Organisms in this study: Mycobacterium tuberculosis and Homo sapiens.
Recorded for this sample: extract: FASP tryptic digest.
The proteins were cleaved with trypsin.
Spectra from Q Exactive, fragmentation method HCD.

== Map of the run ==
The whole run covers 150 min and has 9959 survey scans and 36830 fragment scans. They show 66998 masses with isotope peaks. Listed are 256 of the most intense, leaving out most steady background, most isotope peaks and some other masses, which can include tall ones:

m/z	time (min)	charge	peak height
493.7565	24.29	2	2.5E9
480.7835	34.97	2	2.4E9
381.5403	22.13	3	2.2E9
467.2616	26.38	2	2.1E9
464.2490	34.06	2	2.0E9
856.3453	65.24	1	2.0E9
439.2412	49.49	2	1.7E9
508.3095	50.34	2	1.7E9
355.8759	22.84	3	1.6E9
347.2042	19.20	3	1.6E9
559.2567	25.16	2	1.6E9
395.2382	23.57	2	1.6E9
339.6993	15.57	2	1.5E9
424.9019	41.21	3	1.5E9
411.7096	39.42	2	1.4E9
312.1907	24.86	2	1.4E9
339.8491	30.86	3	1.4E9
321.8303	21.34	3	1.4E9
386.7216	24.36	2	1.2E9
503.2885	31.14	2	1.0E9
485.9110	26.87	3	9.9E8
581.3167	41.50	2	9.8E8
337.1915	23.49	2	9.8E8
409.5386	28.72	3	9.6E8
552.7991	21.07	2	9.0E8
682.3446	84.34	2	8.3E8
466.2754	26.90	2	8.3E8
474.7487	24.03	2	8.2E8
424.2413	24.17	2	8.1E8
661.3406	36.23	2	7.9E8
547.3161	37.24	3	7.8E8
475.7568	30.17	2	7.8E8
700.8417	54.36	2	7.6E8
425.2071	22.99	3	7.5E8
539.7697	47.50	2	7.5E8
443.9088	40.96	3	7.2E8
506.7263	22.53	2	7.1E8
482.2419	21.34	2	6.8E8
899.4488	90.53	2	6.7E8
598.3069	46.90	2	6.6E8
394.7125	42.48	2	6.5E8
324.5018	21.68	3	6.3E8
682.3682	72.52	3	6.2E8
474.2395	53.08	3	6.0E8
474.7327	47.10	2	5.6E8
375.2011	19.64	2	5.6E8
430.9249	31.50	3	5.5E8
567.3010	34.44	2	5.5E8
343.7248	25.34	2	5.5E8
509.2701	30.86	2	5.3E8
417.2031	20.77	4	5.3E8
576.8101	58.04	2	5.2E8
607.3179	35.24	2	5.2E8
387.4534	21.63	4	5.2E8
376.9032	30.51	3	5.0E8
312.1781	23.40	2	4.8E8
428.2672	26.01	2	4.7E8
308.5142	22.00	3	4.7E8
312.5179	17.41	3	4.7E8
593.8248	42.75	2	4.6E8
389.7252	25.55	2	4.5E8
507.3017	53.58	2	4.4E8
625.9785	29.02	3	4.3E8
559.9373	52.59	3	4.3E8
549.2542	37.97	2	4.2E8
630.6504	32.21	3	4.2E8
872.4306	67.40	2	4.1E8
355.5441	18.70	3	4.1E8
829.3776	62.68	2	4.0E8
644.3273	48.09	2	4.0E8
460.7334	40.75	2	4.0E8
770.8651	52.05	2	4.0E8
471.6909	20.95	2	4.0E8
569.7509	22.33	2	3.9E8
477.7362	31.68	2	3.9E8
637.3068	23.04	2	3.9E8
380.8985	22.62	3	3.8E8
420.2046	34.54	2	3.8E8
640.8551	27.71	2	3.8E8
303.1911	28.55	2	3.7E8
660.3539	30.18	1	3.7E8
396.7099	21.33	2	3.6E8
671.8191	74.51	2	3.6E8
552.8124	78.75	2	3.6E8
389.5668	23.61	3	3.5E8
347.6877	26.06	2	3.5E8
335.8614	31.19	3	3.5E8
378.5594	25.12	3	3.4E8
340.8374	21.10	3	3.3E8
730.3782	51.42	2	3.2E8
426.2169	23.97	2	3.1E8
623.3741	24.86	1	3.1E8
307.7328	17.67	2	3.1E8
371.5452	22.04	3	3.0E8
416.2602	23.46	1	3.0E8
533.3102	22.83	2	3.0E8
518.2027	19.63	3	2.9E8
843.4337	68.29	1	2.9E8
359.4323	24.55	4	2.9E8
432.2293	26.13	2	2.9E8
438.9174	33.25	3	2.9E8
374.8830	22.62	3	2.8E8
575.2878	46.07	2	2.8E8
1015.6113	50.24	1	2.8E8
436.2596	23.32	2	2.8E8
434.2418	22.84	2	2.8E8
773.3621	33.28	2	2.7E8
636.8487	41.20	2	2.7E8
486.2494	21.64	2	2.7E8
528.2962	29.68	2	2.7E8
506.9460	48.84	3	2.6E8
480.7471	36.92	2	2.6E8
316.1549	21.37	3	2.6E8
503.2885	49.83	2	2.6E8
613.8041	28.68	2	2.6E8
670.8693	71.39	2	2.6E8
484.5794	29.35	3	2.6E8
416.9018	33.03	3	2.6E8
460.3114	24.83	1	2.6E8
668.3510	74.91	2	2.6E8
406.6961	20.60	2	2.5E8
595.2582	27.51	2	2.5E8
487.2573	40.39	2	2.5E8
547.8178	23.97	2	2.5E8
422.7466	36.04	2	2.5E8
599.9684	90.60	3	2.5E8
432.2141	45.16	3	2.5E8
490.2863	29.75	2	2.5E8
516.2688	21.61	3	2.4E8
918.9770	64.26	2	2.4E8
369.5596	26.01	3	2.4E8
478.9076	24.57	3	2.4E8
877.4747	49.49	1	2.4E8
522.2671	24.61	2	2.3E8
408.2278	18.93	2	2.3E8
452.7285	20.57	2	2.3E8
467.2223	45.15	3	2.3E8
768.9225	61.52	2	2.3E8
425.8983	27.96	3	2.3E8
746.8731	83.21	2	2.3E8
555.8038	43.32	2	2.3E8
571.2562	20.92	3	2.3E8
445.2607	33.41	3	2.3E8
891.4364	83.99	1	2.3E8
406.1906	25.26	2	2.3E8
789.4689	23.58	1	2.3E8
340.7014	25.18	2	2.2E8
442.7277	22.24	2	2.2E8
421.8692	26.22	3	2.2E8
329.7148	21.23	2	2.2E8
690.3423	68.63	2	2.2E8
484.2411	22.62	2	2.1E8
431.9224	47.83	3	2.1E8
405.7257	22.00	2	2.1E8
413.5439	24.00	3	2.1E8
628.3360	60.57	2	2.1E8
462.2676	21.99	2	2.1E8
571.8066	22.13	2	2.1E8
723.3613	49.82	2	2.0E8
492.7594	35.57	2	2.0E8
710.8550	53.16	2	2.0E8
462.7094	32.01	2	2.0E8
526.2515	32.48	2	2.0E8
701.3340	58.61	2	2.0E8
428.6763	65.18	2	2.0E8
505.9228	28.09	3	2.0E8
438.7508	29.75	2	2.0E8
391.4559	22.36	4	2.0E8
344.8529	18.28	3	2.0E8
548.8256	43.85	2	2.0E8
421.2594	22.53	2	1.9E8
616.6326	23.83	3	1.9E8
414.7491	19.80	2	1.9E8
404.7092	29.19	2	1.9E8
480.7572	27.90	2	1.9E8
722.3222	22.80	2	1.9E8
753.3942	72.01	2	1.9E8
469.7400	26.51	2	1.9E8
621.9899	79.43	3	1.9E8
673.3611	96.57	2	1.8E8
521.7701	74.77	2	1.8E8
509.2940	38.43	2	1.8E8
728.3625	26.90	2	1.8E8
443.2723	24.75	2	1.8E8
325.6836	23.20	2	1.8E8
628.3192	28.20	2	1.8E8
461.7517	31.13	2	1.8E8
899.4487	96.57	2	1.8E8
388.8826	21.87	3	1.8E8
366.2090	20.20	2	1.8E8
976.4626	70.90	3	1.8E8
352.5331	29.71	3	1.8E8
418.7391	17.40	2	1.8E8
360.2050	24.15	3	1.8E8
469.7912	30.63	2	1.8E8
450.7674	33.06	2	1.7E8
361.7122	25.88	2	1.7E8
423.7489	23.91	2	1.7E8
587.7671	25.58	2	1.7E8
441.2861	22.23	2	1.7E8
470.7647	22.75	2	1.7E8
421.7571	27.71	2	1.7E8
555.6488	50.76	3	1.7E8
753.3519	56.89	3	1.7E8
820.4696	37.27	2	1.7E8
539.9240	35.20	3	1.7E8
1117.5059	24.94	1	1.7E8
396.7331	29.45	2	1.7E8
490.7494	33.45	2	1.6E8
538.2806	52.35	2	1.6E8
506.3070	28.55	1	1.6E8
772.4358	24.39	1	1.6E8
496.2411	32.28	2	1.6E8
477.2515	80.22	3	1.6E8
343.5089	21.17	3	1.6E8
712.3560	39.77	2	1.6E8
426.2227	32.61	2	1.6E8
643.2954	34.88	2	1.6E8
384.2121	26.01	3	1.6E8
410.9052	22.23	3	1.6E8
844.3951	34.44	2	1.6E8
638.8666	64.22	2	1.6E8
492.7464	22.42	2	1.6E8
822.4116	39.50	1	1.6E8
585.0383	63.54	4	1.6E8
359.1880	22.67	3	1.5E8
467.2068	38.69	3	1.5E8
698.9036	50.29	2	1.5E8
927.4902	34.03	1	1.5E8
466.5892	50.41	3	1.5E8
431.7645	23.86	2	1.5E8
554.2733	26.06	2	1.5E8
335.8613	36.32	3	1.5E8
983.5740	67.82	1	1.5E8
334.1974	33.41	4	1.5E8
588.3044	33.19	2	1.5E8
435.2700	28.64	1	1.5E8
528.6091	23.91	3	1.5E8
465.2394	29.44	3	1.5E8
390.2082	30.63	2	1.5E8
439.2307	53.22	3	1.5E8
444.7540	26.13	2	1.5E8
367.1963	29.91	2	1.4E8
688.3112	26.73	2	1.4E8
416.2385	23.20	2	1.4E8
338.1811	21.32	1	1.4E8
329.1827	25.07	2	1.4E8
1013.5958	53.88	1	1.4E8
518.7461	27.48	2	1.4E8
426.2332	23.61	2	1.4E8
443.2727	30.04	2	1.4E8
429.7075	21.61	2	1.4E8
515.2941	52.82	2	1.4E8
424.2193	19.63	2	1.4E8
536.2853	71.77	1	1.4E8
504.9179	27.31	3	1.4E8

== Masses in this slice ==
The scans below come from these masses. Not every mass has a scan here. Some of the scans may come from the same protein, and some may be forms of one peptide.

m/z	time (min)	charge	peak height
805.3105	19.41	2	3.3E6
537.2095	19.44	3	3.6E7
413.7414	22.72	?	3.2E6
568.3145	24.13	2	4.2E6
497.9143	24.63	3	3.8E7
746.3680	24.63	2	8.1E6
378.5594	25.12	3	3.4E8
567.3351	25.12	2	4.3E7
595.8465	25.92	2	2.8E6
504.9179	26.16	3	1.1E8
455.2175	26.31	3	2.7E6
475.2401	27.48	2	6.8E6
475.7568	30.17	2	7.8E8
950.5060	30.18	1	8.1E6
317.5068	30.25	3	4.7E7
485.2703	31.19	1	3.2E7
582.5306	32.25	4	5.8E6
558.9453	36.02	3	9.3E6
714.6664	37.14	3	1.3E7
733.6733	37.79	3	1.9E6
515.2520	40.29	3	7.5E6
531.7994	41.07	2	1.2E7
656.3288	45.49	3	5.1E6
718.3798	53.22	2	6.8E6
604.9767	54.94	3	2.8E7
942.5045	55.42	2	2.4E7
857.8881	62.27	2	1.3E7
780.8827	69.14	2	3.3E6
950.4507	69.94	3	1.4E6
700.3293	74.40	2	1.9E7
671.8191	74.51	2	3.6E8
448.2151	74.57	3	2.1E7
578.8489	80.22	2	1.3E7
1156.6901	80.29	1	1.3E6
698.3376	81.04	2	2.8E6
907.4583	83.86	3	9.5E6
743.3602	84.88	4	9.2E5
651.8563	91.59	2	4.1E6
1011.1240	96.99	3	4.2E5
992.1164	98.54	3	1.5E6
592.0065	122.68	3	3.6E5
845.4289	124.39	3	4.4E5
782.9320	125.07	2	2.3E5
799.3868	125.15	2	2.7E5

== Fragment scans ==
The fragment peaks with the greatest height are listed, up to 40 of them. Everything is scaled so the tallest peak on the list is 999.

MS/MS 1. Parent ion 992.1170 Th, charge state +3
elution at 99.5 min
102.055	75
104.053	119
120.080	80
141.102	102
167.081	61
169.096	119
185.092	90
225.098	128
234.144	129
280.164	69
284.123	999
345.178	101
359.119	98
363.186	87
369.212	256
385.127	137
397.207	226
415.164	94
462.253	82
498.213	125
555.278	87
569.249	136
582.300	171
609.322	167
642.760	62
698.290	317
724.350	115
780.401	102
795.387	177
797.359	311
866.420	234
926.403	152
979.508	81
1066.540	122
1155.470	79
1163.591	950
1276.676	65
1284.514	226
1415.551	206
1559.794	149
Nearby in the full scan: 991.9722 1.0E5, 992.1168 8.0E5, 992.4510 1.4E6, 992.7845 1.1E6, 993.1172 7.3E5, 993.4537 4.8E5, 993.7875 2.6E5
Plausible peptides:
- SHC(+57.02)IAEVENDEMPADLPSLAADFVESK: very strong
Labelled peaks:
immonium E	102.055
immonium M	104.053
immonium F	120.080
internal PA-CO	141.102
internal PS-H2O	167.081
internal PA	169.096
internal PS	185.092
b2+	225.098
y2+	234.144
internal PAD	284.123
y3-H2O+	345.178
internal END	359.119
y3+	363.186
internal PSLA	369.212
b3+	385.127
internal PADL	397.207
internal MPAD	415.164
y4+	462.253
b4+	498.213
internal PSLAAD	555.278
b5+	569.249
y11++	582.300
y5+	609.322
b11++	642.760
b6+	698.290
y6+	724.350
y15++	780.401
y7+	795.387
b7+	797.359
y8+	866.420
b8+	926.403
y9+	979.508
y10+	1066.540
b10+	1155.470
y11+	1163.591
y12+	1276.676
b11+	1284.514
b12+	1415.551
y15+	1559.794

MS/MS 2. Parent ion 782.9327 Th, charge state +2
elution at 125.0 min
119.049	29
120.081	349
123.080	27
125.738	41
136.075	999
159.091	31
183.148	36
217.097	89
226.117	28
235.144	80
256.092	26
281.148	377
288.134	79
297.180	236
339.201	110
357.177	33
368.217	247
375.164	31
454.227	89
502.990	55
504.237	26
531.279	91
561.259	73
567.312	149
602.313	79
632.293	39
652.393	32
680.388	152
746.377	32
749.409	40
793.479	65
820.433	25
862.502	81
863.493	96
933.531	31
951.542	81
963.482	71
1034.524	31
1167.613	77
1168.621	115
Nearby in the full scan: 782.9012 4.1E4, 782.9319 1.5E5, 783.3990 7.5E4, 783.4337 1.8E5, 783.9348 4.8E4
Plausible peptides:
- LPIQDILSAFSVYV: strong
Labelled peaks:
immonium F	120.081
immonium Y	136.075
a2+	183.148
y2+	281.148
internal PIQ	339.201
internal IQD	357.177
internal PIQD	454.227
b5+	567.312
b6+	680.388
b7+	793.479
b8-H2O+	862.502
b9-H2O+	933.531
b9+	951.542
b11-NH3+	1168.621

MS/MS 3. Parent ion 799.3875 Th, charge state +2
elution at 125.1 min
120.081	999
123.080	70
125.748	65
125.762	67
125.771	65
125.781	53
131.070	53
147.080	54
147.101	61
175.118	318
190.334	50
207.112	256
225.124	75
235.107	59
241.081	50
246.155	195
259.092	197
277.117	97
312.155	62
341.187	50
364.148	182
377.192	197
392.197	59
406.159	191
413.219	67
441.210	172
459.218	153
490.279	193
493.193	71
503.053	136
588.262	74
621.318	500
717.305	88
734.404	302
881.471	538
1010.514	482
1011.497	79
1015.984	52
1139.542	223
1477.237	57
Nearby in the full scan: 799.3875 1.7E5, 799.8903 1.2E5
Plausible peptides:
- (-17.03)-QLSFEEFIMLMAR: very strong
Labelled peaks:
immonium F	120.081
y1+	175.118
b2-H2O+	207.112
b2+	225.124
internal SF	235.107
internal EE-H2O	241.081
y2+	246.155
internal EE	259.092
internal FE	277.117
b3+	312.155
internal SFE	364.148
y3+	377.192
internal FIM	392.197
internal FEE	406.159
b4-H2O+	441.210
b4+	459.218
y4+	490.279
internal SFEE	493.193
b5+	588.262
y5+	621.318
b6+	717.305
y6+	734.404
y7+	881.471
y8+	1010.514
y9+	1139.542

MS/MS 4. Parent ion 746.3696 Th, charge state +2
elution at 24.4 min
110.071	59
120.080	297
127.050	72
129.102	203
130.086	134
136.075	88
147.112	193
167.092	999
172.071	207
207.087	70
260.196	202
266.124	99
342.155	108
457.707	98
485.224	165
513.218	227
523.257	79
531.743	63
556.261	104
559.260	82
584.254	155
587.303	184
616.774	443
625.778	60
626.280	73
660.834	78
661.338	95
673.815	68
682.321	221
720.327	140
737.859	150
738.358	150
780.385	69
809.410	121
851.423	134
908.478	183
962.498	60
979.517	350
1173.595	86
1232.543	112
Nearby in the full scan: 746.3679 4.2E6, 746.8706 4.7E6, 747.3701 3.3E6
Plausible peptides:
- GNFH(+57.02)AVYRDDLK: strong
Labelled peaks:
immonium H	110.071
immonium F	120.080
y1-H2O+	129.102
y1-NH3+	130.086
immonium Y	136.075
y1+	147.112
b2+	172.071
y2+	260.196
internal H(+57.02)A	266.124
internal FH(+57.02)	342.155
a4+	485.224
b4+	513.218
a5+	556.261
b9++	559.260
b5+	584.254
y9++	587.303
b10++	616.774
y10++	660.834
y10++ iso1	661.338
precursor-NH3++	737.859
precursor-NH3++ iso1	738.358
y6+	809.410
y7+	908.478
y8-NH3+	962.498
y8+	979.517
y9+	1173.595
b10+	1232.543

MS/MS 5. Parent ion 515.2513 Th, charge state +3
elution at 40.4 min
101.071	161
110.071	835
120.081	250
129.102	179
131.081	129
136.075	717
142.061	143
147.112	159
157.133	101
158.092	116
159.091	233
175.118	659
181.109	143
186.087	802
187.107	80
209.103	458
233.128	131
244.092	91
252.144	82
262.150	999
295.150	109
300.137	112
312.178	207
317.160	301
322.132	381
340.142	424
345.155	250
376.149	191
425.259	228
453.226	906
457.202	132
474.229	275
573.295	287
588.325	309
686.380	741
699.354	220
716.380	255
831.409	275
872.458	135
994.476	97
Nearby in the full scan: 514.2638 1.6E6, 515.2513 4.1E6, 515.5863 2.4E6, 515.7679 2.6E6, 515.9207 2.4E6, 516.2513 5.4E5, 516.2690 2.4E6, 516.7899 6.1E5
Plausible peptides:
- HAMLPYDQYLHR: very strong
Labelled peaks:
immonium Q	101.071
immonium H	110.071
immonium Y	136.075
y1-NH3+	158.092
y1+	175.118
a2+	181.109
b2+	209.103
internal DQ	244.092
y2-NH3+	295.150
y2+	312.178
b3-H2O+	322.132
b3+	340.142
internal PYD	376.149
y3+	425.259
b4+	453.226
y4+	588.325
y5-NH3+	699.354
y5+	716.380
y6+	831.409
y7+	994.476

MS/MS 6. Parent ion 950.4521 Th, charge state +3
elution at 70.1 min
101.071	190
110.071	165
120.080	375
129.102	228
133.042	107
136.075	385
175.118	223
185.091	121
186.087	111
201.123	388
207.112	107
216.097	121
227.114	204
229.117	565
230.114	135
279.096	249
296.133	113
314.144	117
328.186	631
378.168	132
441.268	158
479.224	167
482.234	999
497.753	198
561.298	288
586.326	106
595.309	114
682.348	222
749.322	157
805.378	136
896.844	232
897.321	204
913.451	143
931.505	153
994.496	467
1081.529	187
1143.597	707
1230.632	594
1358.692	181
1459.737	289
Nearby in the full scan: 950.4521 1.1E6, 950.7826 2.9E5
Plausible peptides:
- YDVENC(+57.02)LANKVDLSFSPSQSLPASHA: strong
Labelled peaks:
immonium Q	101.071
immonium H	110.071
immonium F	120.080
immonium C(cam)	133.042
immonium Y	136.075
y2+	227.114
b2+	279.096
y3-H2O+	296.133
y3+	314.144
internal VDL	328.186
b3+	378.168
y5+	482.234
y10++	497.753
y6+	595.309
y7+	682.348
y10+	994.496
y11+	1081.529

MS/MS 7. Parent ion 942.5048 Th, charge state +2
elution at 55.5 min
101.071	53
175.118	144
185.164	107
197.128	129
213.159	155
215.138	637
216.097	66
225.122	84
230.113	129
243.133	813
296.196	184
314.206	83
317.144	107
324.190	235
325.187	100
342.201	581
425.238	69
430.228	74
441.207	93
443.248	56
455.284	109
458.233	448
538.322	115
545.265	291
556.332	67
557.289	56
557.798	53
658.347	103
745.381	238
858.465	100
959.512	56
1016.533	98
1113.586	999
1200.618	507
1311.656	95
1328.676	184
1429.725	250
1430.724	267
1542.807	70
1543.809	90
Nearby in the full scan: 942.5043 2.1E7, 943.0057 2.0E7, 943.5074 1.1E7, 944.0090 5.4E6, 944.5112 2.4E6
Plausible peptides:
- EIVLTQSPGTLSLSPGER: very strong
Labelled peaks:
immonium Q	101.071
y1+	175.118
internal IV-CO	185.164
internal IV	213.159
a2+	215.138
internal QS	216.097
b2-H2O+	225.122
internal TQ	230.113
b2+	243.133
a3+	314.206
internal TQS	317.144
b3-H2O+	324.190
b3+	342.201
internal LTQS	430.228
y4-NH3+	441.207
b4+	455.284
y4+	458.233
b5-H2O+	538.322
y5+	545.265
b5+	556.332
y6+	658.347
y7+	745.381
y8+	858.465
y9+	959.512
y10+	1016.533
y11+	1113.586
y12+	1200.618
y13-NH3+	1311.656
y13+	1328.676
y14+	1429.725
y14+ iso1	1430.724
y15+	1542.807
y15+ iso1	1543.809

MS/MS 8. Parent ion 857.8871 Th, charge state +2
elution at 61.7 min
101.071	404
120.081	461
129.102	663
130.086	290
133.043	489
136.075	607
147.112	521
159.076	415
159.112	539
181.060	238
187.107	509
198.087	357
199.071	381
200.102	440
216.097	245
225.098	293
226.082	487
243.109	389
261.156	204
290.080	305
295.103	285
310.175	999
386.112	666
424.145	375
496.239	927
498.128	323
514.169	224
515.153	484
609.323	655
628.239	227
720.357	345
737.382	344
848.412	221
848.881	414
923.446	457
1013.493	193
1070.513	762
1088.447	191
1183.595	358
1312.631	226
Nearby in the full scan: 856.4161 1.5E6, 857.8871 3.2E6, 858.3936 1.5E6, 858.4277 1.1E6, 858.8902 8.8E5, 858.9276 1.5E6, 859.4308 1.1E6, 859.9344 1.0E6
Plausible peptides:
- QNC(+57.02)ELFE(+57.02)QLGEYK: moderate
Labelled peaks:
a1+	101.071
immonium F	120.081
y1-H2O+	129.102
y1-NH3+	130.086
immonium C(cam)	133.043
immonium Y	136.075
y1+	147.112
b2-H2O+	225.098
b2-NH3+	226.082
b2+	243.109
internal C(+57.02)E	290.080
y2+	310.175
b3-NH3+	386.112
y4+	496.239
b4-H2O+	514.169
b4-NH3+	515.153
y5+	609.323
b5-NH3+	628.239
y6-NH3+	720.357
y6+	737.382
precursor-H2O++	848.881
y7+	923.446
y8+	1070.513
b8-H2O+	1088.447
y9+	1183.595
y10+	1312.631

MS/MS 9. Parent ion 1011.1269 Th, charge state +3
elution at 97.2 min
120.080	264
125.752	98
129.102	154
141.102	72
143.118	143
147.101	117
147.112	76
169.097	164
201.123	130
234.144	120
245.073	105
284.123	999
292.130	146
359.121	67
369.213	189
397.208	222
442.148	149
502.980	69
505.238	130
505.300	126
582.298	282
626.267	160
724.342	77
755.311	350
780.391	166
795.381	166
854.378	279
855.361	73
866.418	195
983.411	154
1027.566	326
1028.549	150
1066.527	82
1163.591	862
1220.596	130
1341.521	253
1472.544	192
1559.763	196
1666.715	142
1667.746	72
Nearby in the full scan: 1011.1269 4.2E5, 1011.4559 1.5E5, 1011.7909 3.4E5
Plausible peptides:
- (+57.02)-SHC(+57.02)IAEVENDEMPADLPSLAADFVESK: weak
- SH(+57.02)C(+57.02)IAEVENDEMPADLPSLAADFVESK: very weak
The site of the modification is ambiguous.
Labelled peaks (top candidate):
immonium F	120.080
y1-H2O+	129.102
internal PA-CO	141.102
y1+	147.112
internal PA	169.097
internal SL	201.123
y2+	234.144
internal DE	245.073
internal PAD	284.123
internal PSLA	369.213
internal PADL	397.208
b3+	442.148
y11++	582.298
b5+	626.267
y6+	724.342
b6+	755.311
y15++	780.391
y7+	795.381
b7+	854.378
y8+	866.418
b8+	983.411
y10+	1066.527
y11+	1163.591
b11+	1341.521
b12+	1472.544
y15+	1559.763

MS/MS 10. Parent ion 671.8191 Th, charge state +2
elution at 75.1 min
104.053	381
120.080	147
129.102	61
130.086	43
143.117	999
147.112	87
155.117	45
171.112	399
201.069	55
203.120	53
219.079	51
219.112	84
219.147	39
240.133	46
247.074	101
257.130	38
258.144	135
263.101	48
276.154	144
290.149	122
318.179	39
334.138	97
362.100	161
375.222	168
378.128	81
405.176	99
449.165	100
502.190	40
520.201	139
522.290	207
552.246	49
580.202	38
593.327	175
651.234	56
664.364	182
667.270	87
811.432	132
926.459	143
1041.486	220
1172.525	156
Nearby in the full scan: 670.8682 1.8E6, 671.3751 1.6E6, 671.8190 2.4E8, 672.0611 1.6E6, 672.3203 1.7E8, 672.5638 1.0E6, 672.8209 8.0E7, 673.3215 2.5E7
Plausible peptides:
- AVMDDFAAFVEK: very strong
Labelled peaks:
immonium M	104.053
immonium F	120.080
y1-H2O+	129.102
y1-NH3+	130.086
a2+	143.117
y1+	147.112
b2+	171.112
internal MD-CO	219.079
internal FA	219.112
internal MD	247.074
y2-H2O+	258.144
internal DF	263.101
y2+	276.154
internal FAA	290.149
internal AFV	318.179
internal DFA	334.138
internal MDD	362.100
y3+	375.222
internal DDF	378.128
internal DFAA	405.176
internal DDFA	449.165
y4+	522.290
y5+	593.327
y6+	664.364
y7+	811.432
y8+	926.459
y9+	1041.486
y10+	1172.525

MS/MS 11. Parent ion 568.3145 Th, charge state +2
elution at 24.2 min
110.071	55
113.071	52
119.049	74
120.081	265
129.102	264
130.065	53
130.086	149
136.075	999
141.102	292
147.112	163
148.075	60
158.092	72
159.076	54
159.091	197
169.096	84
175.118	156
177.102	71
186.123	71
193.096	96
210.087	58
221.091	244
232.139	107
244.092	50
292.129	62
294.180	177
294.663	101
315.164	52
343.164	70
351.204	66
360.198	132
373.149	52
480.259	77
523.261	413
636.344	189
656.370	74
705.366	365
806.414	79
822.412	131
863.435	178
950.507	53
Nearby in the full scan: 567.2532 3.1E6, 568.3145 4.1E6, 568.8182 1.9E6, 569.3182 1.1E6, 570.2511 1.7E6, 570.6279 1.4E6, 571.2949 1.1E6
Plausible peptides:
- (+57.02)-KKGADVWFK: moderate
- K(+57.02)KGADVWFK: very weak
The site of the modification is ambiguous.
Labelled peaks (top candidate):
immonium F	120.081
y1-H2O+	129.102
y1-NH3+	130.086
y1+	147.112
immonium W	159.091
b1+	186.123
internal GAD	244.092
y2+	294.180
y3+	480.259
b6+	656.370
y7+	822.412
y8+	950.507

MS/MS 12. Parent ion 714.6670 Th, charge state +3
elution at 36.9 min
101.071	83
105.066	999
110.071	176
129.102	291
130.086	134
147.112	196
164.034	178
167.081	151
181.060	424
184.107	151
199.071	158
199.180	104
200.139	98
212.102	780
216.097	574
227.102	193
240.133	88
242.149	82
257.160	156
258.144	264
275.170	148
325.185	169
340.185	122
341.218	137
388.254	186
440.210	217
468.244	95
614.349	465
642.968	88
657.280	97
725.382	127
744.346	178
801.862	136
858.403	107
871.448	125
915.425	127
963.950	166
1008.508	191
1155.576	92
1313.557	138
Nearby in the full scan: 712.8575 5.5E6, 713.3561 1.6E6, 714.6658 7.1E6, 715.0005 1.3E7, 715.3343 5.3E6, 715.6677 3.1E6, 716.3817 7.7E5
Plausible peptides:
- SQPNLDTC(+57.02)AFHEQPELQK: very strong
Labelled peaks:
immonium Q	101.071
immonium H	110.071
y1-H2O+	129.102
y1-NH3+	130.086
y1+	147.112
internal PN-CO	184.107
b2-NH3+	199.071
internal PN	212.102
b2+	216.097
internal PE	227.102
internal LQ	242.149
y2-H2O+	257.160
y2-NH3+	258.144
y2+	275.170
internal PNL	325.185
internal PEL	340.185
y3+	388.254
internal PNLD	440.210
internal QPEL	468.244
y5+	614.349
y16+++	642.968
y6-NH3+	725.382
y12++	744.346
y13++	801.862
y14++	858.403
y7+	871.448
y15++	915.425
y16++	963.950
y8+	1008.508
y9+	1155.576

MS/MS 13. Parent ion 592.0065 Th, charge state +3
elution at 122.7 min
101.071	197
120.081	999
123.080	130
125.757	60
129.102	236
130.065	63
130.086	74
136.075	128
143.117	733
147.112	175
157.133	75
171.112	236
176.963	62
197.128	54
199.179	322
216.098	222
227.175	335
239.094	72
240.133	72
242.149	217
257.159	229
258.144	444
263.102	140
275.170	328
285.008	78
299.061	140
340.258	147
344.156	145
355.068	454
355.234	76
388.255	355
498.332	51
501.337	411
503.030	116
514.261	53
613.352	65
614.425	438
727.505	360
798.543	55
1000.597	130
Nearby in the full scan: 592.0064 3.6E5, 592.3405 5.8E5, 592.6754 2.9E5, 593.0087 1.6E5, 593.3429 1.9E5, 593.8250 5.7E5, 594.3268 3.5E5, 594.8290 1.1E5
Plausible peptides:
- GLSQQLFDSALLLLQK: very strong
Labelled peaks:
immonium Q	101.071
immonium F	120.081
y1-H2O+	129.102
y1-NH3+	130.086
a2+	143.117
y1+	147.112
b2+	171.112
internal LL-CO	199.179
internal SQ	216.098
internal LL	227.175
b3-H2O+	240.133
internal QL	242.149
y2-H2O+	257.159
b3+	258.144
internal FD	263.102
y2+	275.170
internal LLL	340.258
internal SQQ	344.156
internal LLQ	355.234
y3+	388.255
y4+	501.337
b5+	514.261
y5+	614.425
y6+	727.505
y7+	798.543
y9+	1000.597

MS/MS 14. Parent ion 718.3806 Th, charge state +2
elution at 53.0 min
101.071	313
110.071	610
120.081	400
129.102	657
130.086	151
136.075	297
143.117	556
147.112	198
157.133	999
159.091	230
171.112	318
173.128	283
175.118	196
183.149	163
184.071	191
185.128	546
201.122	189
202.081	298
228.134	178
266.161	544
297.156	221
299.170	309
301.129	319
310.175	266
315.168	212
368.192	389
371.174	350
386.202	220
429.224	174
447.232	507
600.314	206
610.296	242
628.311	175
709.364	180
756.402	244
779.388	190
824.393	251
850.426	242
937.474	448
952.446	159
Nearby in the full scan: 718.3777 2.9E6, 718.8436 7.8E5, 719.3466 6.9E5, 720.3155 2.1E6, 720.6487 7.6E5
Plausible peptides:
- ALNSIIDVYHKY: very strong
Labelled peaks:
immonium H	110.071
immonium Y	136.075
a2+	157.133
internal SI-CO	173.128
internal NS-H2O	184.071
b2+	185.128
internal SI	201.122
internal NS	202.081
internal LN	228.134
internal HK	266.161
internal LNS-H2O	297.156
b3+	299.170
internal YH	301.129
y2+	310.175
internal LNS	315.168
b4-H2O+	368.192
b4+	386.202
y3-H2O+	429.224
y3+	447.232
y4+	610.296
y5+	709.364
y6+	824.393
y7+	937.474

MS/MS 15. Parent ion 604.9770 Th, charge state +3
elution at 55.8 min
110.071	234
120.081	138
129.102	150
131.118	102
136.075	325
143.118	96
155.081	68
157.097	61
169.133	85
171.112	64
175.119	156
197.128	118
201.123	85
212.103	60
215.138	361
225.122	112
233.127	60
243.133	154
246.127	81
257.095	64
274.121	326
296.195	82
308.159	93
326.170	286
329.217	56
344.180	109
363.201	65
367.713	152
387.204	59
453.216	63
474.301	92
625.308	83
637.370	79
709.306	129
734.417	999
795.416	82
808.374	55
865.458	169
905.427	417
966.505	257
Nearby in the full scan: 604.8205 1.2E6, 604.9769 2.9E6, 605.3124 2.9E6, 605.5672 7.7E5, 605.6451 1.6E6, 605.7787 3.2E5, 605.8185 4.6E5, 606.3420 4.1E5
Plausible peptides:
- LGPNYLHIPVNC(+57.02)PYR: strong
Labelled peaks:
immonium H	110.071
immonium Y	136.075
a2+	143.118
b2+	171.112
y1+	175.119
y7++	453.216
internal PNYLH	625.308
y5+	709.306
b7+	795.416
y6+	808.374
y7+	905.427

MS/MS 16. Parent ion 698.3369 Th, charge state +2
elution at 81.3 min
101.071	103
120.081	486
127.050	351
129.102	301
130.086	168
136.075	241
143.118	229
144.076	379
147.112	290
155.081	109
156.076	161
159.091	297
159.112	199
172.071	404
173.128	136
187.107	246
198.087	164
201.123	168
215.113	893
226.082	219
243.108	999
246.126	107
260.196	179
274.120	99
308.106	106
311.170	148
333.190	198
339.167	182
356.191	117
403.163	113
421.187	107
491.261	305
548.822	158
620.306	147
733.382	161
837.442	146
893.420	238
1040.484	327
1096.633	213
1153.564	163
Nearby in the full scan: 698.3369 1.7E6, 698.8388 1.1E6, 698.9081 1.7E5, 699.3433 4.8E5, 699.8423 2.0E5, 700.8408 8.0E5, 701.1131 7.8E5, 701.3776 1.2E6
Plausible peptides:
- (+57.02)-NALFC(+57.02)LESAWK: moderate
Labelled peaks:
immonium F	120.081
y1-H2O+	129.102
y1-NH3+	130.086
a1+	144.076
y1+	147.112
immonium W	159.091
b1+	172.071
a2+	215.113
b2-NH3+	226.082
b2+	243.108
internal C(+57.02)L-CO	246.126
internal C(+57.02)L	274.120
internal FC(+57.02)	308.106
y2+	333.190
b3-NH3+	339.167
b3+	356.191
internal C(+57.02)LE	403.163
internal LFC(+57.02)	421.187
y4+	491.261
y5+	620.306
y6+	733.382
y7+	893.420
y8+	1040.484
y9+	1153.564

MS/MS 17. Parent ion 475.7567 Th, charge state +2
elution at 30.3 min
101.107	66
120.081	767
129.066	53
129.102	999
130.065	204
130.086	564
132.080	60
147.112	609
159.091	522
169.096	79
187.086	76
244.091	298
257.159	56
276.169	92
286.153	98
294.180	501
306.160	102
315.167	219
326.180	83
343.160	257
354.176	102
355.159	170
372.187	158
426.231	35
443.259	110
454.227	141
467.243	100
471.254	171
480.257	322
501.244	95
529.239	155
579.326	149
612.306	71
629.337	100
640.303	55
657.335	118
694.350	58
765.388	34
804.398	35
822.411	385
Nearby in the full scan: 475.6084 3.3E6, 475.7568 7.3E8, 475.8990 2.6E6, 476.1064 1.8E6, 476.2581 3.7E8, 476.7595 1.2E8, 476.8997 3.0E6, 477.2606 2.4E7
Plausible peptides:
- KGADVWFK: very strong
Labelled peaks:
a1+	101.107
immonium F	120.081
internal GA	129.066
y1-H2O+	129.102
y1-NH3+	130.086
y1+	147.112
immonium W	159.091
b2-NH3+	169.096
internal GAD	244.091
b3+	257.159
y2-H2O+	276.169
internal VW	286.153
y2+	294.180
internal GADV	343.160
b4-H2O+	354.176
b4-NH3+	355.159
b4+	372.187
a5+	443.259
b5-NH3+	454.227
precursor-NH3++	467.243
b5+	471.254
y3+	480.257
y4+	579.326
a6+	629.337
b6-NH3+	640.303
b6+	657.335
y5+	694.350
y6+	765.388
b7+	804.398
y7+	822.411

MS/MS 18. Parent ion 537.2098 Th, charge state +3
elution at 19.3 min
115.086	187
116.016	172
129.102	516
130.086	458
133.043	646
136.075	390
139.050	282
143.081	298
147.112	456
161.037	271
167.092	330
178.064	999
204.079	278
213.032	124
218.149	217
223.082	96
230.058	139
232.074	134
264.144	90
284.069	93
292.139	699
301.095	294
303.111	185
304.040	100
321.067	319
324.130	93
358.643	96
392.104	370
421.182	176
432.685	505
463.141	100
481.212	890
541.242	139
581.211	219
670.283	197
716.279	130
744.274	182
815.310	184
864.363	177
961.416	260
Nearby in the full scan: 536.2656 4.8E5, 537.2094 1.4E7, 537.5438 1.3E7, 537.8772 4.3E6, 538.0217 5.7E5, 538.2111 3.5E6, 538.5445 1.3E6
Plausible peptides:
- C(+57.02)C(+57.02)AAADPH(+57.02)EC(+57.02)YAK: strong
Labelled peaks:
internal AA-CO	115.086
y1-H2O+	129.102
y1-NH3+	130.086
a1+	133.043
immonium Y	136.075
internal AA	143.081
y1+	147.112
internal C(+57.02)A-CO	204.079
y2+	218.149
internal C(+57.02)A	232.074
internal PH(+57.02)-CO	264.144
internal PH(+57.02)	292.139
internal C(+57.02)AA	303.111
b2+	321.067
internal H(+57.02)E	324.130
b3+	392.104
internal PH(+57.02)E	421.182
y6++	432.685
b4+	463.141
y7++	481.212
y4+	541.242
internal PH(+57.02)EC(+57.02)	581.211
y5+	670.283
internal PH(+57.02)EC(+57.02)Y	744.274
internal PH(+57.02)EC(+57.02)YA	815.310
y6+	864.363
y7+	961.416

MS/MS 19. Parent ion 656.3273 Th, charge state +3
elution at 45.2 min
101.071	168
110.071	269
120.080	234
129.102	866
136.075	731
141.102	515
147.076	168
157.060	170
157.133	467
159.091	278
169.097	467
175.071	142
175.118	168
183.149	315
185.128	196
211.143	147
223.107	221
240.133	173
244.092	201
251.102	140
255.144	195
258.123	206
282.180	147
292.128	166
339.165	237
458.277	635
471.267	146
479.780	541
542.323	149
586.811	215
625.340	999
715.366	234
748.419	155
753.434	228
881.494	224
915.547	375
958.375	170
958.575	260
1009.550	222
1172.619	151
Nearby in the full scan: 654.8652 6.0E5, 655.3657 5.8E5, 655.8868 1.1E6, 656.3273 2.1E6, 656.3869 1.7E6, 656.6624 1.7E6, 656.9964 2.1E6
Plausible peptides:
- SSSYLAWYQQKPGQAPR: very strong
Labelled peaks:
immonium Q	101.071
immonium Y	136.075
a2+	147.076
b2-H2O+	157.060
immonium W	159.091
b2+	175.071
y1+	175.118
b3-H2O+	244.092
y2-NH3+	255.144
y4+	471.267
y10++	586.811
y6+	625.340
y12++	715.366
y7+	753.434
y8+	881.494
y9+	1009.550
y10+	1172.619

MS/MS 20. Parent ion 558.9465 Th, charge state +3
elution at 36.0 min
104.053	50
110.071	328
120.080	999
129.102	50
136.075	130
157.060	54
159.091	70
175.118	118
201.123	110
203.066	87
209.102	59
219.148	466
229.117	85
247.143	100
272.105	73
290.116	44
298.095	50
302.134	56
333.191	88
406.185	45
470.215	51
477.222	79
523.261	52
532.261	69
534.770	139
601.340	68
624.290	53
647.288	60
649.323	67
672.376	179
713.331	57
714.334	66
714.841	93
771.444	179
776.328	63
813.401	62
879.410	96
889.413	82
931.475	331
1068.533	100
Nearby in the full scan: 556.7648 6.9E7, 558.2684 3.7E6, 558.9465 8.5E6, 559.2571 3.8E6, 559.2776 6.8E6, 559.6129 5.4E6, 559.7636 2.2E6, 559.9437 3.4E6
Plausible peptides:
- FVMSAAHC(+57.02)VANVNVR: strong
Labelled peaks:
immonium M	104.053
immonium H	110.071
immonium F	120.080
y1+	175.118
internal AH	209.102
a2+	219.148
b2+	247.143
internal MSA-H2O	272.105
internal MSA	290.116
internal HC(+57.02)	298.095
y9++	534.770
y5+	601.340
y12++	649.323
y6+	672.376
y13++	714.841
y7+	771.444
y8+	931.475
y9+	1068.533

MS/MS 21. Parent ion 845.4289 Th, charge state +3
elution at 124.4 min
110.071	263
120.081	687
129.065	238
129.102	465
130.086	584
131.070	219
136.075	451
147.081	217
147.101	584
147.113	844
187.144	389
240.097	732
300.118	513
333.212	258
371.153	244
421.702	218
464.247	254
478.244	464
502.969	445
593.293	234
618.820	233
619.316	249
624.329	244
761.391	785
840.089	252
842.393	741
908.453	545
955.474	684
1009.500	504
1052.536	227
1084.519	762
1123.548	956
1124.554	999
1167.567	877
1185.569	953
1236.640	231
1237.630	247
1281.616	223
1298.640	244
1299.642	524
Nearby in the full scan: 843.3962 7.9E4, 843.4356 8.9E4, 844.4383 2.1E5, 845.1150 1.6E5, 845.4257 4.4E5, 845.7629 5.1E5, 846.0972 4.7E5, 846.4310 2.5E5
Plausible peptides:
- MSQLERN(-17.03)IETIINTFHQYSVK: weak
- MSQ(-17.03)LERNIETIINTFHQYSVK: very weak
The site of the modification is ambiguous.
Labelled peaks (top candidate):
immonium H	110.071
immonium F	120.081
y1-H2O+	129.102
y1-NH3+	130.086
immonium Y	136.075
y1+	147.113
y3+	333.212
b7++	421.702
b8++	478.244
b10++	593.293
y10++	618.820
y10++ iso1	619.316
y5+	624.329
y6+	761.391
b7+	842.393
y7+	908.453
b8+	955.474
y8+	1009.500
b9+	1084.519
y9+	1123.548
y9+ iso1	1124.554
b10-H2O+	1167.567
b10+	1185.569
y10+	1236.640
b11-NH3+	1281.616
b11+	1298.640

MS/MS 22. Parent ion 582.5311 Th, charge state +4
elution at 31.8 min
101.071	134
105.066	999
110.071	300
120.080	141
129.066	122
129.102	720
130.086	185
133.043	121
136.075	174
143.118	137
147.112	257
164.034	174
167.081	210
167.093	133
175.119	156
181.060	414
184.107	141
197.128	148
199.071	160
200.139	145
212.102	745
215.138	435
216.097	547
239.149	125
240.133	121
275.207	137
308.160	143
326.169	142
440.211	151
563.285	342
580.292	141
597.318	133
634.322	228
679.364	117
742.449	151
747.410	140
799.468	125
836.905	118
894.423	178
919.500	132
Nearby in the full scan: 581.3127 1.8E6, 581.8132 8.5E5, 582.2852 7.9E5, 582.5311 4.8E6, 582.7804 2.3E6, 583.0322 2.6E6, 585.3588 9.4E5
Plausible peptides:
- SQPNLDTC(+57.02)AFH(+57.02)EQPELQKK: very weak
- SQPNLDTC(+57.02)AFHEQPE(+57.02)LQKK: very weak
- SQPNLDTC(+57.02)AFHE(+57.02)QPELQKK: very weak
The site of the modification is ambiguous.
Labelled peaks (top candidate):
immonium Q	101.071
immonium H	110.071
immonium F	120.080
y1-H2O+	129.102
y1-NH3+	130.086
immonium C(cam)	133.043
y1+	147.112
b2-NH3+	199.071
b2+	216.097
y2+	275.207
internal PNLD	440.211
y9++	597.318
y15+++	634.322
y6+	742.449
y13++	836.905
y14++	894.423

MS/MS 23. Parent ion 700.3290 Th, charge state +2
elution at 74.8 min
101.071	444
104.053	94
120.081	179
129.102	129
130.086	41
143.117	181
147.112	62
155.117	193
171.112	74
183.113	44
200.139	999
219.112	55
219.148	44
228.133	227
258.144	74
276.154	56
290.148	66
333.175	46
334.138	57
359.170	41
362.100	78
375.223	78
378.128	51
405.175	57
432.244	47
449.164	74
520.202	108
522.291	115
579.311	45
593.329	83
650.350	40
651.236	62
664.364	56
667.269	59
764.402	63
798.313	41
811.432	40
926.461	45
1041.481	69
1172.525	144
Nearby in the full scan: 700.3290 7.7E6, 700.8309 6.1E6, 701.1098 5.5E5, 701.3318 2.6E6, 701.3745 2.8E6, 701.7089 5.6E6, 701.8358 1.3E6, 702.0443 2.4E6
Compared with scan 10, the neutral mass is about 57.02 Da heavier. Recurring here: scan 10's y3+, y4+, y5+, y6+, y7+, y8+, y9+ and y10+. Shifted by that mass: scan 10's b2+ to 228.133.
Plausible peptides:
- (+57.02)-AVMDDFAAFVEK: moderate
Labelled peaks:
a1+	101.071
immonium M	104.053
immonium F	120.081
y1-H2O+	129.102
y1-NH3+	130.086
y1+	147.112
a2+	200.139
internal FA	219.112
b2+	228.133
y2-H2O+	258.144
y2+	276.154
internal FAA	290.148
internal DFA	334.138
b3+	359.170
internal MDD	362.100
y3+	375.223
internal DDF	378.128
internal DFAA	405.175
internal DDFA	449.164
y4+	522.291
y5+	593.329
y6+	664.364
y7+	811.432
y8+	926.461
y9+	1041.481
y10+	1172.525

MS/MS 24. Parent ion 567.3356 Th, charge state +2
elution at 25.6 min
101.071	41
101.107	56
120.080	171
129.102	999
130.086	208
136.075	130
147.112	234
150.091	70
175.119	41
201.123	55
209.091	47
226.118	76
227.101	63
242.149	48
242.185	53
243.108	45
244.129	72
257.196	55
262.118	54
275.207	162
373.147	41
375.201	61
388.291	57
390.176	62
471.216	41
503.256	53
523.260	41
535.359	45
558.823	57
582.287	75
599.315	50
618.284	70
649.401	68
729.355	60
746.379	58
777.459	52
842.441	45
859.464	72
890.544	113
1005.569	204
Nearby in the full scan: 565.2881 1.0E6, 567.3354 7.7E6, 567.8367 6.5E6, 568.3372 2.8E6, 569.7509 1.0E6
Plausible peptides:
- KDLQNFLKK: very strong
Labelled peaks:
immonium Q	101.071
a1+	101.107
immonium F	120.080
y1-H2O+	129.102
y1-NH3+	130.086
y1+	147.112
b2-H2O+	226.118
b2-NH3+	227.101
internal LQ	242.149
internal LK	242.185
internal QN	243.108
b2+	244.129
y2-H2O+	257.196
internal NF	262.118
y2+	275.207
internal NFL	375.201
y3+	388.291
internal QNF	390.176
internal DLQN	471.216
internal LQNF	503.256
y4+	535.359
precursor-NH3++	558.823
b5-NH3+	582.287
b5+	599.315
y5+	649.401
b6-NH3+	729.355
b6+	746.379
y6+	777.459
b7-NH3+	842.441
b7+	859.464
y7+	890.544
y8+	1005.569

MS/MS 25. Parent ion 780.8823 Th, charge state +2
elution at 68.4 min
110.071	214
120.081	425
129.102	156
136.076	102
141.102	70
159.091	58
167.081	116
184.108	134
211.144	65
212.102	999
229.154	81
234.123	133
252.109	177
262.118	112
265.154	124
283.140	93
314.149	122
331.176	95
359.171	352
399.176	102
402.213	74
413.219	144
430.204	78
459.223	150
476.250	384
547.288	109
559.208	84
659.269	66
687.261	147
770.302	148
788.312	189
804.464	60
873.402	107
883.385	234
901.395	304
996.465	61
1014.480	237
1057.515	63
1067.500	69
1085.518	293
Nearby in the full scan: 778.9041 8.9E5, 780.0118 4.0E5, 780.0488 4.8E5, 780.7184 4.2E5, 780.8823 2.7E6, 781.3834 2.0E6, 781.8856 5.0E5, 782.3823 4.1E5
Plausible peptides:
- GGHFC(+57.02)GATLIAPNFV: very strong
Labelled peaks:
immonium H	110.071
immonium F	120.081
internal PN-CO	184.108
internal PN	212.102
internal NF-CO	234.123
b3+	252.109
internal NF	262.118
y2+	265.154
internal APN	283.140
internal PNF	359.171
b4+	399.176
internal APNF	430.204
y4-NH3+	459.223
y4+	476.250
y5+	547.288
b5+	559.208
a7+	659.269
b7+	687.261
b8-H2O+	770.302
b8+	788.312
a9+	873.402
b9-H2O+	883.385
b9+	901.395
b10-H2O+	996.465
b10+	1014.480
b11-H2O+	1067.500
b11+	1085.518

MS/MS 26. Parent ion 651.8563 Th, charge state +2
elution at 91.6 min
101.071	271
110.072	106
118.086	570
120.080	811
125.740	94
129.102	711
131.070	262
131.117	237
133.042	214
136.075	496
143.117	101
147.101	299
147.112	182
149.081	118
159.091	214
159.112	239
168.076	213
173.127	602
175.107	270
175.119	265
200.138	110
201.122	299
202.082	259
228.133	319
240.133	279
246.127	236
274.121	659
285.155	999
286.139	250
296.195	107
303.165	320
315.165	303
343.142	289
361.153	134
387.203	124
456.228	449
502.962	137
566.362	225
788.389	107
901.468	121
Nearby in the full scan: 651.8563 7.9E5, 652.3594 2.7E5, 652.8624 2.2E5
Plausible peptides:
- LC(+57.02)LSISNLVQGV: very strong
Labelled peaks:
immonium Q	101.071
y1+	118.086
immonium C(cam)	133.042
y2+	175.107
a2+	246.127
b2+	274.121
y3-H2O+	285.155
y3-NH3+	286.139
y3+	303.165
internal ISN	315.165
internal C(+57.02)LS-H2O	343.142
internal C(+57.02)LS	361.153
b3+	387.203
b4-H2O+	456.228
b7+	788.389
b8+	901.468

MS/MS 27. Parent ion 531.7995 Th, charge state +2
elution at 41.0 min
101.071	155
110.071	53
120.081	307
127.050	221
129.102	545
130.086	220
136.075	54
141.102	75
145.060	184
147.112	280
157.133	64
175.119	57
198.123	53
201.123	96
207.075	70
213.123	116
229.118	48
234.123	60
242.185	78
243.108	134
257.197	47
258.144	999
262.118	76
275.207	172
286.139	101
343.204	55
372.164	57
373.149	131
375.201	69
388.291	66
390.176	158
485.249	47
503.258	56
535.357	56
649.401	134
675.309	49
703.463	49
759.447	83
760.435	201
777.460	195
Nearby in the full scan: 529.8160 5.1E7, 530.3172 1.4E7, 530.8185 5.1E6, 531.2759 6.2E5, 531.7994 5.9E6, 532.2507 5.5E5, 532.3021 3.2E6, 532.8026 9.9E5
Compared with scan 24, the neutral mass is about 71.07 Da lighter. Shared peaks include that scan's y1+, y2+, y3+, y4+, y5+ and y6+. Shifted by that mass: scan 24's b6+ to 675.309 (b5+ here).
Plausible peptides:
- (+57.02)-DLQNFLKK: weak
- D(+57.02)LQNFLKK: very weak
The site of the modification is ambiguous.
Labelled peaks (top candidate):
immonium Q	101.071
immonium F	120.081
y1-H2O+	129.102
y1-NH3+	130.086
a1+	145.060
y1+	147.112
internal NF-CO	234.123
internal LK	242.185
internal QN	243.108
y2-H2O+	257.197
a2+	258.144
internal NF	262.118
y2+	275.207
b2+	286.139
internal NFL	375.201
y3+	388.291
internal QNF	390.176
internal LQNF	503.258
y4+	535.357
y5+	649.401
b5+	675.309
y6-NH3+	760.435
y6+	777.460

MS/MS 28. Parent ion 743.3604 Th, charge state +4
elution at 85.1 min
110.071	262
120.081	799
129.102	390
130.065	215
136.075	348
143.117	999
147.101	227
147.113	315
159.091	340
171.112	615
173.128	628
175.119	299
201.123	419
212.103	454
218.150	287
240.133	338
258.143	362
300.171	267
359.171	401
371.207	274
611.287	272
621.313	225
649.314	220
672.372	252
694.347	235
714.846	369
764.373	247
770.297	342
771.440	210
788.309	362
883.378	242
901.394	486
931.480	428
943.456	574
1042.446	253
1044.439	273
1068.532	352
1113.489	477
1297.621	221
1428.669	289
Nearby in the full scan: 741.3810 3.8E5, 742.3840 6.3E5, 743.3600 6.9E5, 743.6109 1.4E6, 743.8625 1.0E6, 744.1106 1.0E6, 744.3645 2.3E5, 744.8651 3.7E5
Against scan 20, this peptide measures about 1295.59 Da heavier. Shared peaks include scan 20's y1+, y6+, y7+, y8+, y9+, y12++ and y13++.
Plausible peptides:
- GGHFC(+57.02)GATLIAPNFVMSAAHC(+57.02)VANVNVR: strong
Labelled peaks:
immonium H	110.071
immonium F	120.081
internal VA-CO	143.117
internal VA	171.112
y1+	175.119
internal PN	212.103
internal PNF	359.171
y3-NH3+	371.207
y12++	649.314
y6+	672.372
y13++	714.846
y14++	764.373
b8-H2O+	770.297
y7+	771.440
b8+	788.309
b9-H2O+	883.378
b9+	901.394
y8+	931.480
y17++	943.456
y9+	1068.532
y12+	1297.621
y13+	1428.669

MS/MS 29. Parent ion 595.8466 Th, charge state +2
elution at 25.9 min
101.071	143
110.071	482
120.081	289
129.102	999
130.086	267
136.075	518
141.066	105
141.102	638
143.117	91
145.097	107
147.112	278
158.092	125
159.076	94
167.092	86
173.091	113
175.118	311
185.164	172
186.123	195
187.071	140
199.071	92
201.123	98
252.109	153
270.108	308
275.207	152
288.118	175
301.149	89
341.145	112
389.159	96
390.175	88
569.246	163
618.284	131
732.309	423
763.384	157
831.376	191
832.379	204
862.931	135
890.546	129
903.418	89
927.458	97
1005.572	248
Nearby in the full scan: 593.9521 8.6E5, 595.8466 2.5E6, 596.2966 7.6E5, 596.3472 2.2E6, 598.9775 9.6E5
Relative to scan 24, this peptide measures about 57.02 Da heavier. Recurring here: scan 24's y1+, y2+, y7+ and y8+. Moved by the same mass: scan 24's b2+ to 301.149.
Plausible peptides:
- K(+57.02)DLQNFLKK: moderate
- (+57.02)-KDLQNFLKK: very weak
The site of the modification is ambiguous.
Labelled peaks (top candidate):
immonium Q	101.071
immonium F	120.081
y1-H2O+	129.102
y1-NH3+	130.086
y1+	147.112
y2+	275.207
b2+	301.149
y7+	890.546
y8+	1005.572

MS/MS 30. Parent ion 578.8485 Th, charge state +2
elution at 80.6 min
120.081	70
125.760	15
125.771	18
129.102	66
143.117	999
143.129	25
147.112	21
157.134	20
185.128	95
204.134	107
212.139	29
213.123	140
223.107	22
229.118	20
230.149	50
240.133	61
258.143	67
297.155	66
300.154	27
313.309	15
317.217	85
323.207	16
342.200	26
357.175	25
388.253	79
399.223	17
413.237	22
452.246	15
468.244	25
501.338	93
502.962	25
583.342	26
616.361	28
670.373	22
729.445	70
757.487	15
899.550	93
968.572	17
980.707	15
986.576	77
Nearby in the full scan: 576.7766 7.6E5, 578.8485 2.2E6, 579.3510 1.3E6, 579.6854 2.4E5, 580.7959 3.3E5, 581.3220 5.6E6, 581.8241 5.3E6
Plausible peptides:
- DLLAEKVLAGK: strong
Labelled peaks:
y1-H2O+	129.102
y1+	147.112
y2+	204.134
b2+	229.118
y3-NH3+	258.143
b3+	342.200
y4+	388.253
b4+	413.237
b6+	670.373

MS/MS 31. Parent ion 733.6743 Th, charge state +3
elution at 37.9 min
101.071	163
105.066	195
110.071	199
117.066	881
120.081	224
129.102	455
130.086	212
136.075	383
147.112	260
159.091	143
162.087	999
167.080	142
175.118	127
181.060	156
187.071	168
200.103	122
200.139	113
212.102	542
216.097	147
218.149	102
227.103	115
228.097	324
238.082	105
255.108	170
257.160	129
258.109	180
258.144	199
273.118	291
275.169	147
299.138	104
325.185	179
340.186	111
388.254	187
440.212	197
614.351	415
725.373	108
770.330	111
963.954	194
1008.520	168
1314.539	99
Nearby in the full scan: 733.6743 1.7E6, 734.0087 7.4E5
Plausible peptides:
- (+57.02)-SQPNLDTC(+57.02)AFHEQPELQK: weak
Labelled peaks:
immonium Q	101.071
immonium H	110.071
a1+	117.066
immonium F	120.081
y1-H2O+	129.102
y1-NH3+	130.086
y1+	147.112
b2-H2O+	255.108
y2-H2O+	257.160
y2-NH3+	258.144
b2+	273.118
y2+	275.169
internal PNL	325.185
internal PEL	340.186
y3+	388.254
internal PNLD	440.212
y5+	614.351
y6-NH3+	725.373
y16++	963.954
y8+	1008.520

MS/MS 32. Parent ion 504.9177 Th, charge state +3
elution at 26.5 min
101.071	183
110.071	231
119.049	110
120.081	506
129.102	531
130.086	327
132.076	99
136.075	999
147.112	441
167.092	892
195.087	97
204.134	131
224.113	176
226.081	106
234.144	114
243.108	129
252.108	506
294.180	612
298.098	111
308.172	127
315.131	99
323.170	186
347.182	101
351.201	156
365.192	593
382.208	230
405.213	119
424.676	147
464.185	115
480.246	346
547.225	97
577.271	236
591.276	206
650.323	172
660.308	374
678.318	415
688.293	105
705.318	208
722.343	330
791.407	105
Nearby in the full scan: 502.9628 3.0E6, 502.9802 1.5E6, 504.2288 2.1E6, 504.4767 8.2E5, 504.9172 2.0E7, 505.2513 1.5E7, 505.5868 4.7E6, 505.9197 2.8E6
Plausible peptides:
- (+57.02)-LGHPDTLNQGEFK: weak
- LGH(+57.02)PDTLNQGEFK: very weak
The site of the modification is ambiguous.
Labelled peaks (top candidate):
immonium Q	101.071
immonium H	110.071
immonium F	120.081
y1-H2O+	129.102
y1-NH3+	130.086
y1+	147.112
internal GH-CO	167.092
internal GH	195.087
internal NQ	243.108
y2+	294.180
internal QGE	315.131
b3-H2O+	347.182
b3+	365.192
y3-H2O+	405.213
y4+	480.246
b5+	577.271
y5-NH3+	591.276
a6+	650.323
b6-H2O+	660.308
b6+	678.318
y6-NH3+	705.318
y6+	722.343
b7+	791.407

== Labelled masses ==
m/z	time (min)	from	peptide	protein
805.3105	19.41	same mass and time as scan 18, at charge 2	C(+57.02)C(+57.02)AAADPH(+57.02)EC(+57.02)YAK	ALB
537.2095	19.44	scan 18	C(+57.02)C(+57.02)AAADPH(+57.02)EC(+57.02)YAK	ALB
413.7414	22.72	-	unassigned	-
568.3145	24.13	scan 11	(+57.02)-KKGADVWFK (site uncertain)	S100A8
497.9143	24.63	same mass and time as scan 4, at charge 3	GNFH(+57.02)AVYRDDLK	S100A8
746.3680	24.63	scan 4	GNFH(+57.02)AVYRDDLK	S100A8
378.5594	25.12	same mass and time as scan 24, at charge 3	KDLQNFLKK	S100A9
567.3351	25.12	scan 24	KDLQNFLKK	S100A9
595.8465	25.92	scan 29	K(+57.02)DLQNFLKK (site uncertain)	S100A9
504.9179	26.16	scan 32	(+57.02)-LGHPDTLNQGEFK (only a guess)	S100A9, if the peptide is right
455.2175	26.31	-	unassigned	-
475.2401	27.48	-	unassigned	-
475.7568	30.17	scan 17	KGADVWFK	S100A8
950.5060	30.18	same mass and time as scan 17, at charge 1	KGADVWFK	S100A8
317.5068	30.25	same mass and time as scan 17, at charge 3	KGADVWFK	S100A8
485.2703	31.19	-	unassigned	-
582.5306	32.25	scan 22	SQPNLDTC(+57.02)AFH(+57.02)EQPELQKK (only a guess)	CST4 (or a close relative), if the peptide is right
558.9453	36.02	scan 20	FVMSAAHC(+57.02)VANVNVR	ELANE
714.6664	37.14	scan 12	SQPNLDTC(+57.02)AFHEQPELQK	CST4 (or a close relative)
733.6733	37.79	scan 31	(+57.02)-SQPNLDTC(+57.02)AFHEQPELQK (only a guess)	CST4 (or a close relative), if the peptide is right
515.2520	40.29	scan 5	HAMLPYDQYLHR	GPI
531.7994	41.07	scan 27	(+57.02)-DLQNFLKK (uncertain)	S100A9, if the peptide is right
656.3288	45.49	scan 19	SSSYLAWYQQKPGQAPR	IGKV3-20
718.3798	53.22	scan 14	ALNSIIDVYHKY	S100A8
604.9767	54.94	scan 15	LGPNYLHIPVNC(+57.02)PYR	CAT
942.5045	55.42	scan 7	EIVLTQSPGTLSLSPGER	IGKV3-20
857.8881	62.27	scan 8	QNC(+57.02)ELFE(+57.02)QLGEYK (uncertain)	ALB, if the peptide is right
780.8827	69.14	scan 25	GGHFC(+57.02)GATLIAPNFV	ELANE
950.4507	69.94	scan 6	YDVENC(+57.02)LANKVDLSFSPSQSLPASHA	A2M
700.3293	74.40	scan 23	(+57.02)-AVMDDFAAFVEK (uncertain)	ALB, if the peptide is right
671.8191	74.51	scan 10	AVMDDFAAFVEK	ALB
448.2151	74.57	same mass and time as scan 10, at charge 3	AVMDDFAAFVEK	ALB
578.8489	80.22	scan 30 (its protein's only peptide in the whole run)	DLLAEKVLAGK	GNAS (rests on one peptide)
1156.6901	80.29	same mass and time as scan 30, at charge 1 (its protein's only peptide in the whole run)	DLLAEKVLAGK	GNAS (rests on one peptide)
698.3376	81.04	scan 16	(+57.02)-NALFC(+57.02)LESAWK (uncertain)	A2M, if the peptide is right
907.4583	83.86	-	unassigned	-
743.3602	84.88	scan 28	GGHFC(+57.02)GATLIAPNFVMSAAHC(+57.02)VANVNVR	ELANE
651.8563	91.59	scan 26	LC(+57.02)LSISNLVQGV	BPIFB2
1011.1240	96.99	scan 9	(+57.02)-SHC(+57.02)IAEVENDEMPADLPSLAADFVESK (only a guess)	ALB, if the peptide is right
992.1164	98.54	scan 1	SHC(+57.02)IAEVENDEMPADLPSLAADFVESK	ALB
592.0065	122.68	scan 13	GLSQQLFDSALLLLQK	BPIFB2
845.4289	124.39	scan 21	MSQLERN(-17.03)IETIINTFHQYSVK (only a guess)	S100A9, if the peptide is right
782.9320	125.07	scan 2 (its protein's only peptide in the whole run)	LPIQDILSAFSVYV	PROM1 (rests on one peptide)
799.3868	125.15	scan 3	(-17.03)-QLSFEEFIMLMAR	S100A9

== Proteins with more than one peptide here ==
- Scans 1, 10 and 18: 3 peptides of Albumin (ALB, P02768). These scans cover residues 311-337, 384-396 and 570-581 of its 609 residues. Scans 8, 9 and 23 may belong here too.
- Scans 3, 24 and 29: 2 peptides of Protein S100-A9 (S100A9, P06702). These scans cover residues 43-51 and 73-85 of its 114 residues. Scans 21, 27 and 32 may belong here too.
- Scans 4, 11, 14 and 17: 4 peptides of Protein S100-A8 (S100A8, P05109). These scans cover residues 8-19, 24-35 and 48-56 of its 93 residues.
- Scans 7 and 19: 2 peptides of Immunoglobulin kappa variable 3-20 (IGKV3-20, P01619). These scans cover residues 21-38 and 50-66 of its 116 residues.
- Scans 13 and 26: 2 peptides of BPI fold-containing family B member 2 (BPIFB2, Q8N4F0). These scans cover residues 173-184 and 258-273 of its 458 residues.
- Scans 20, 25 and 28: 3 peptides of Neutrophil elastase (ELANE, P08246). These scans cover residues 51-78 of its 267 residues.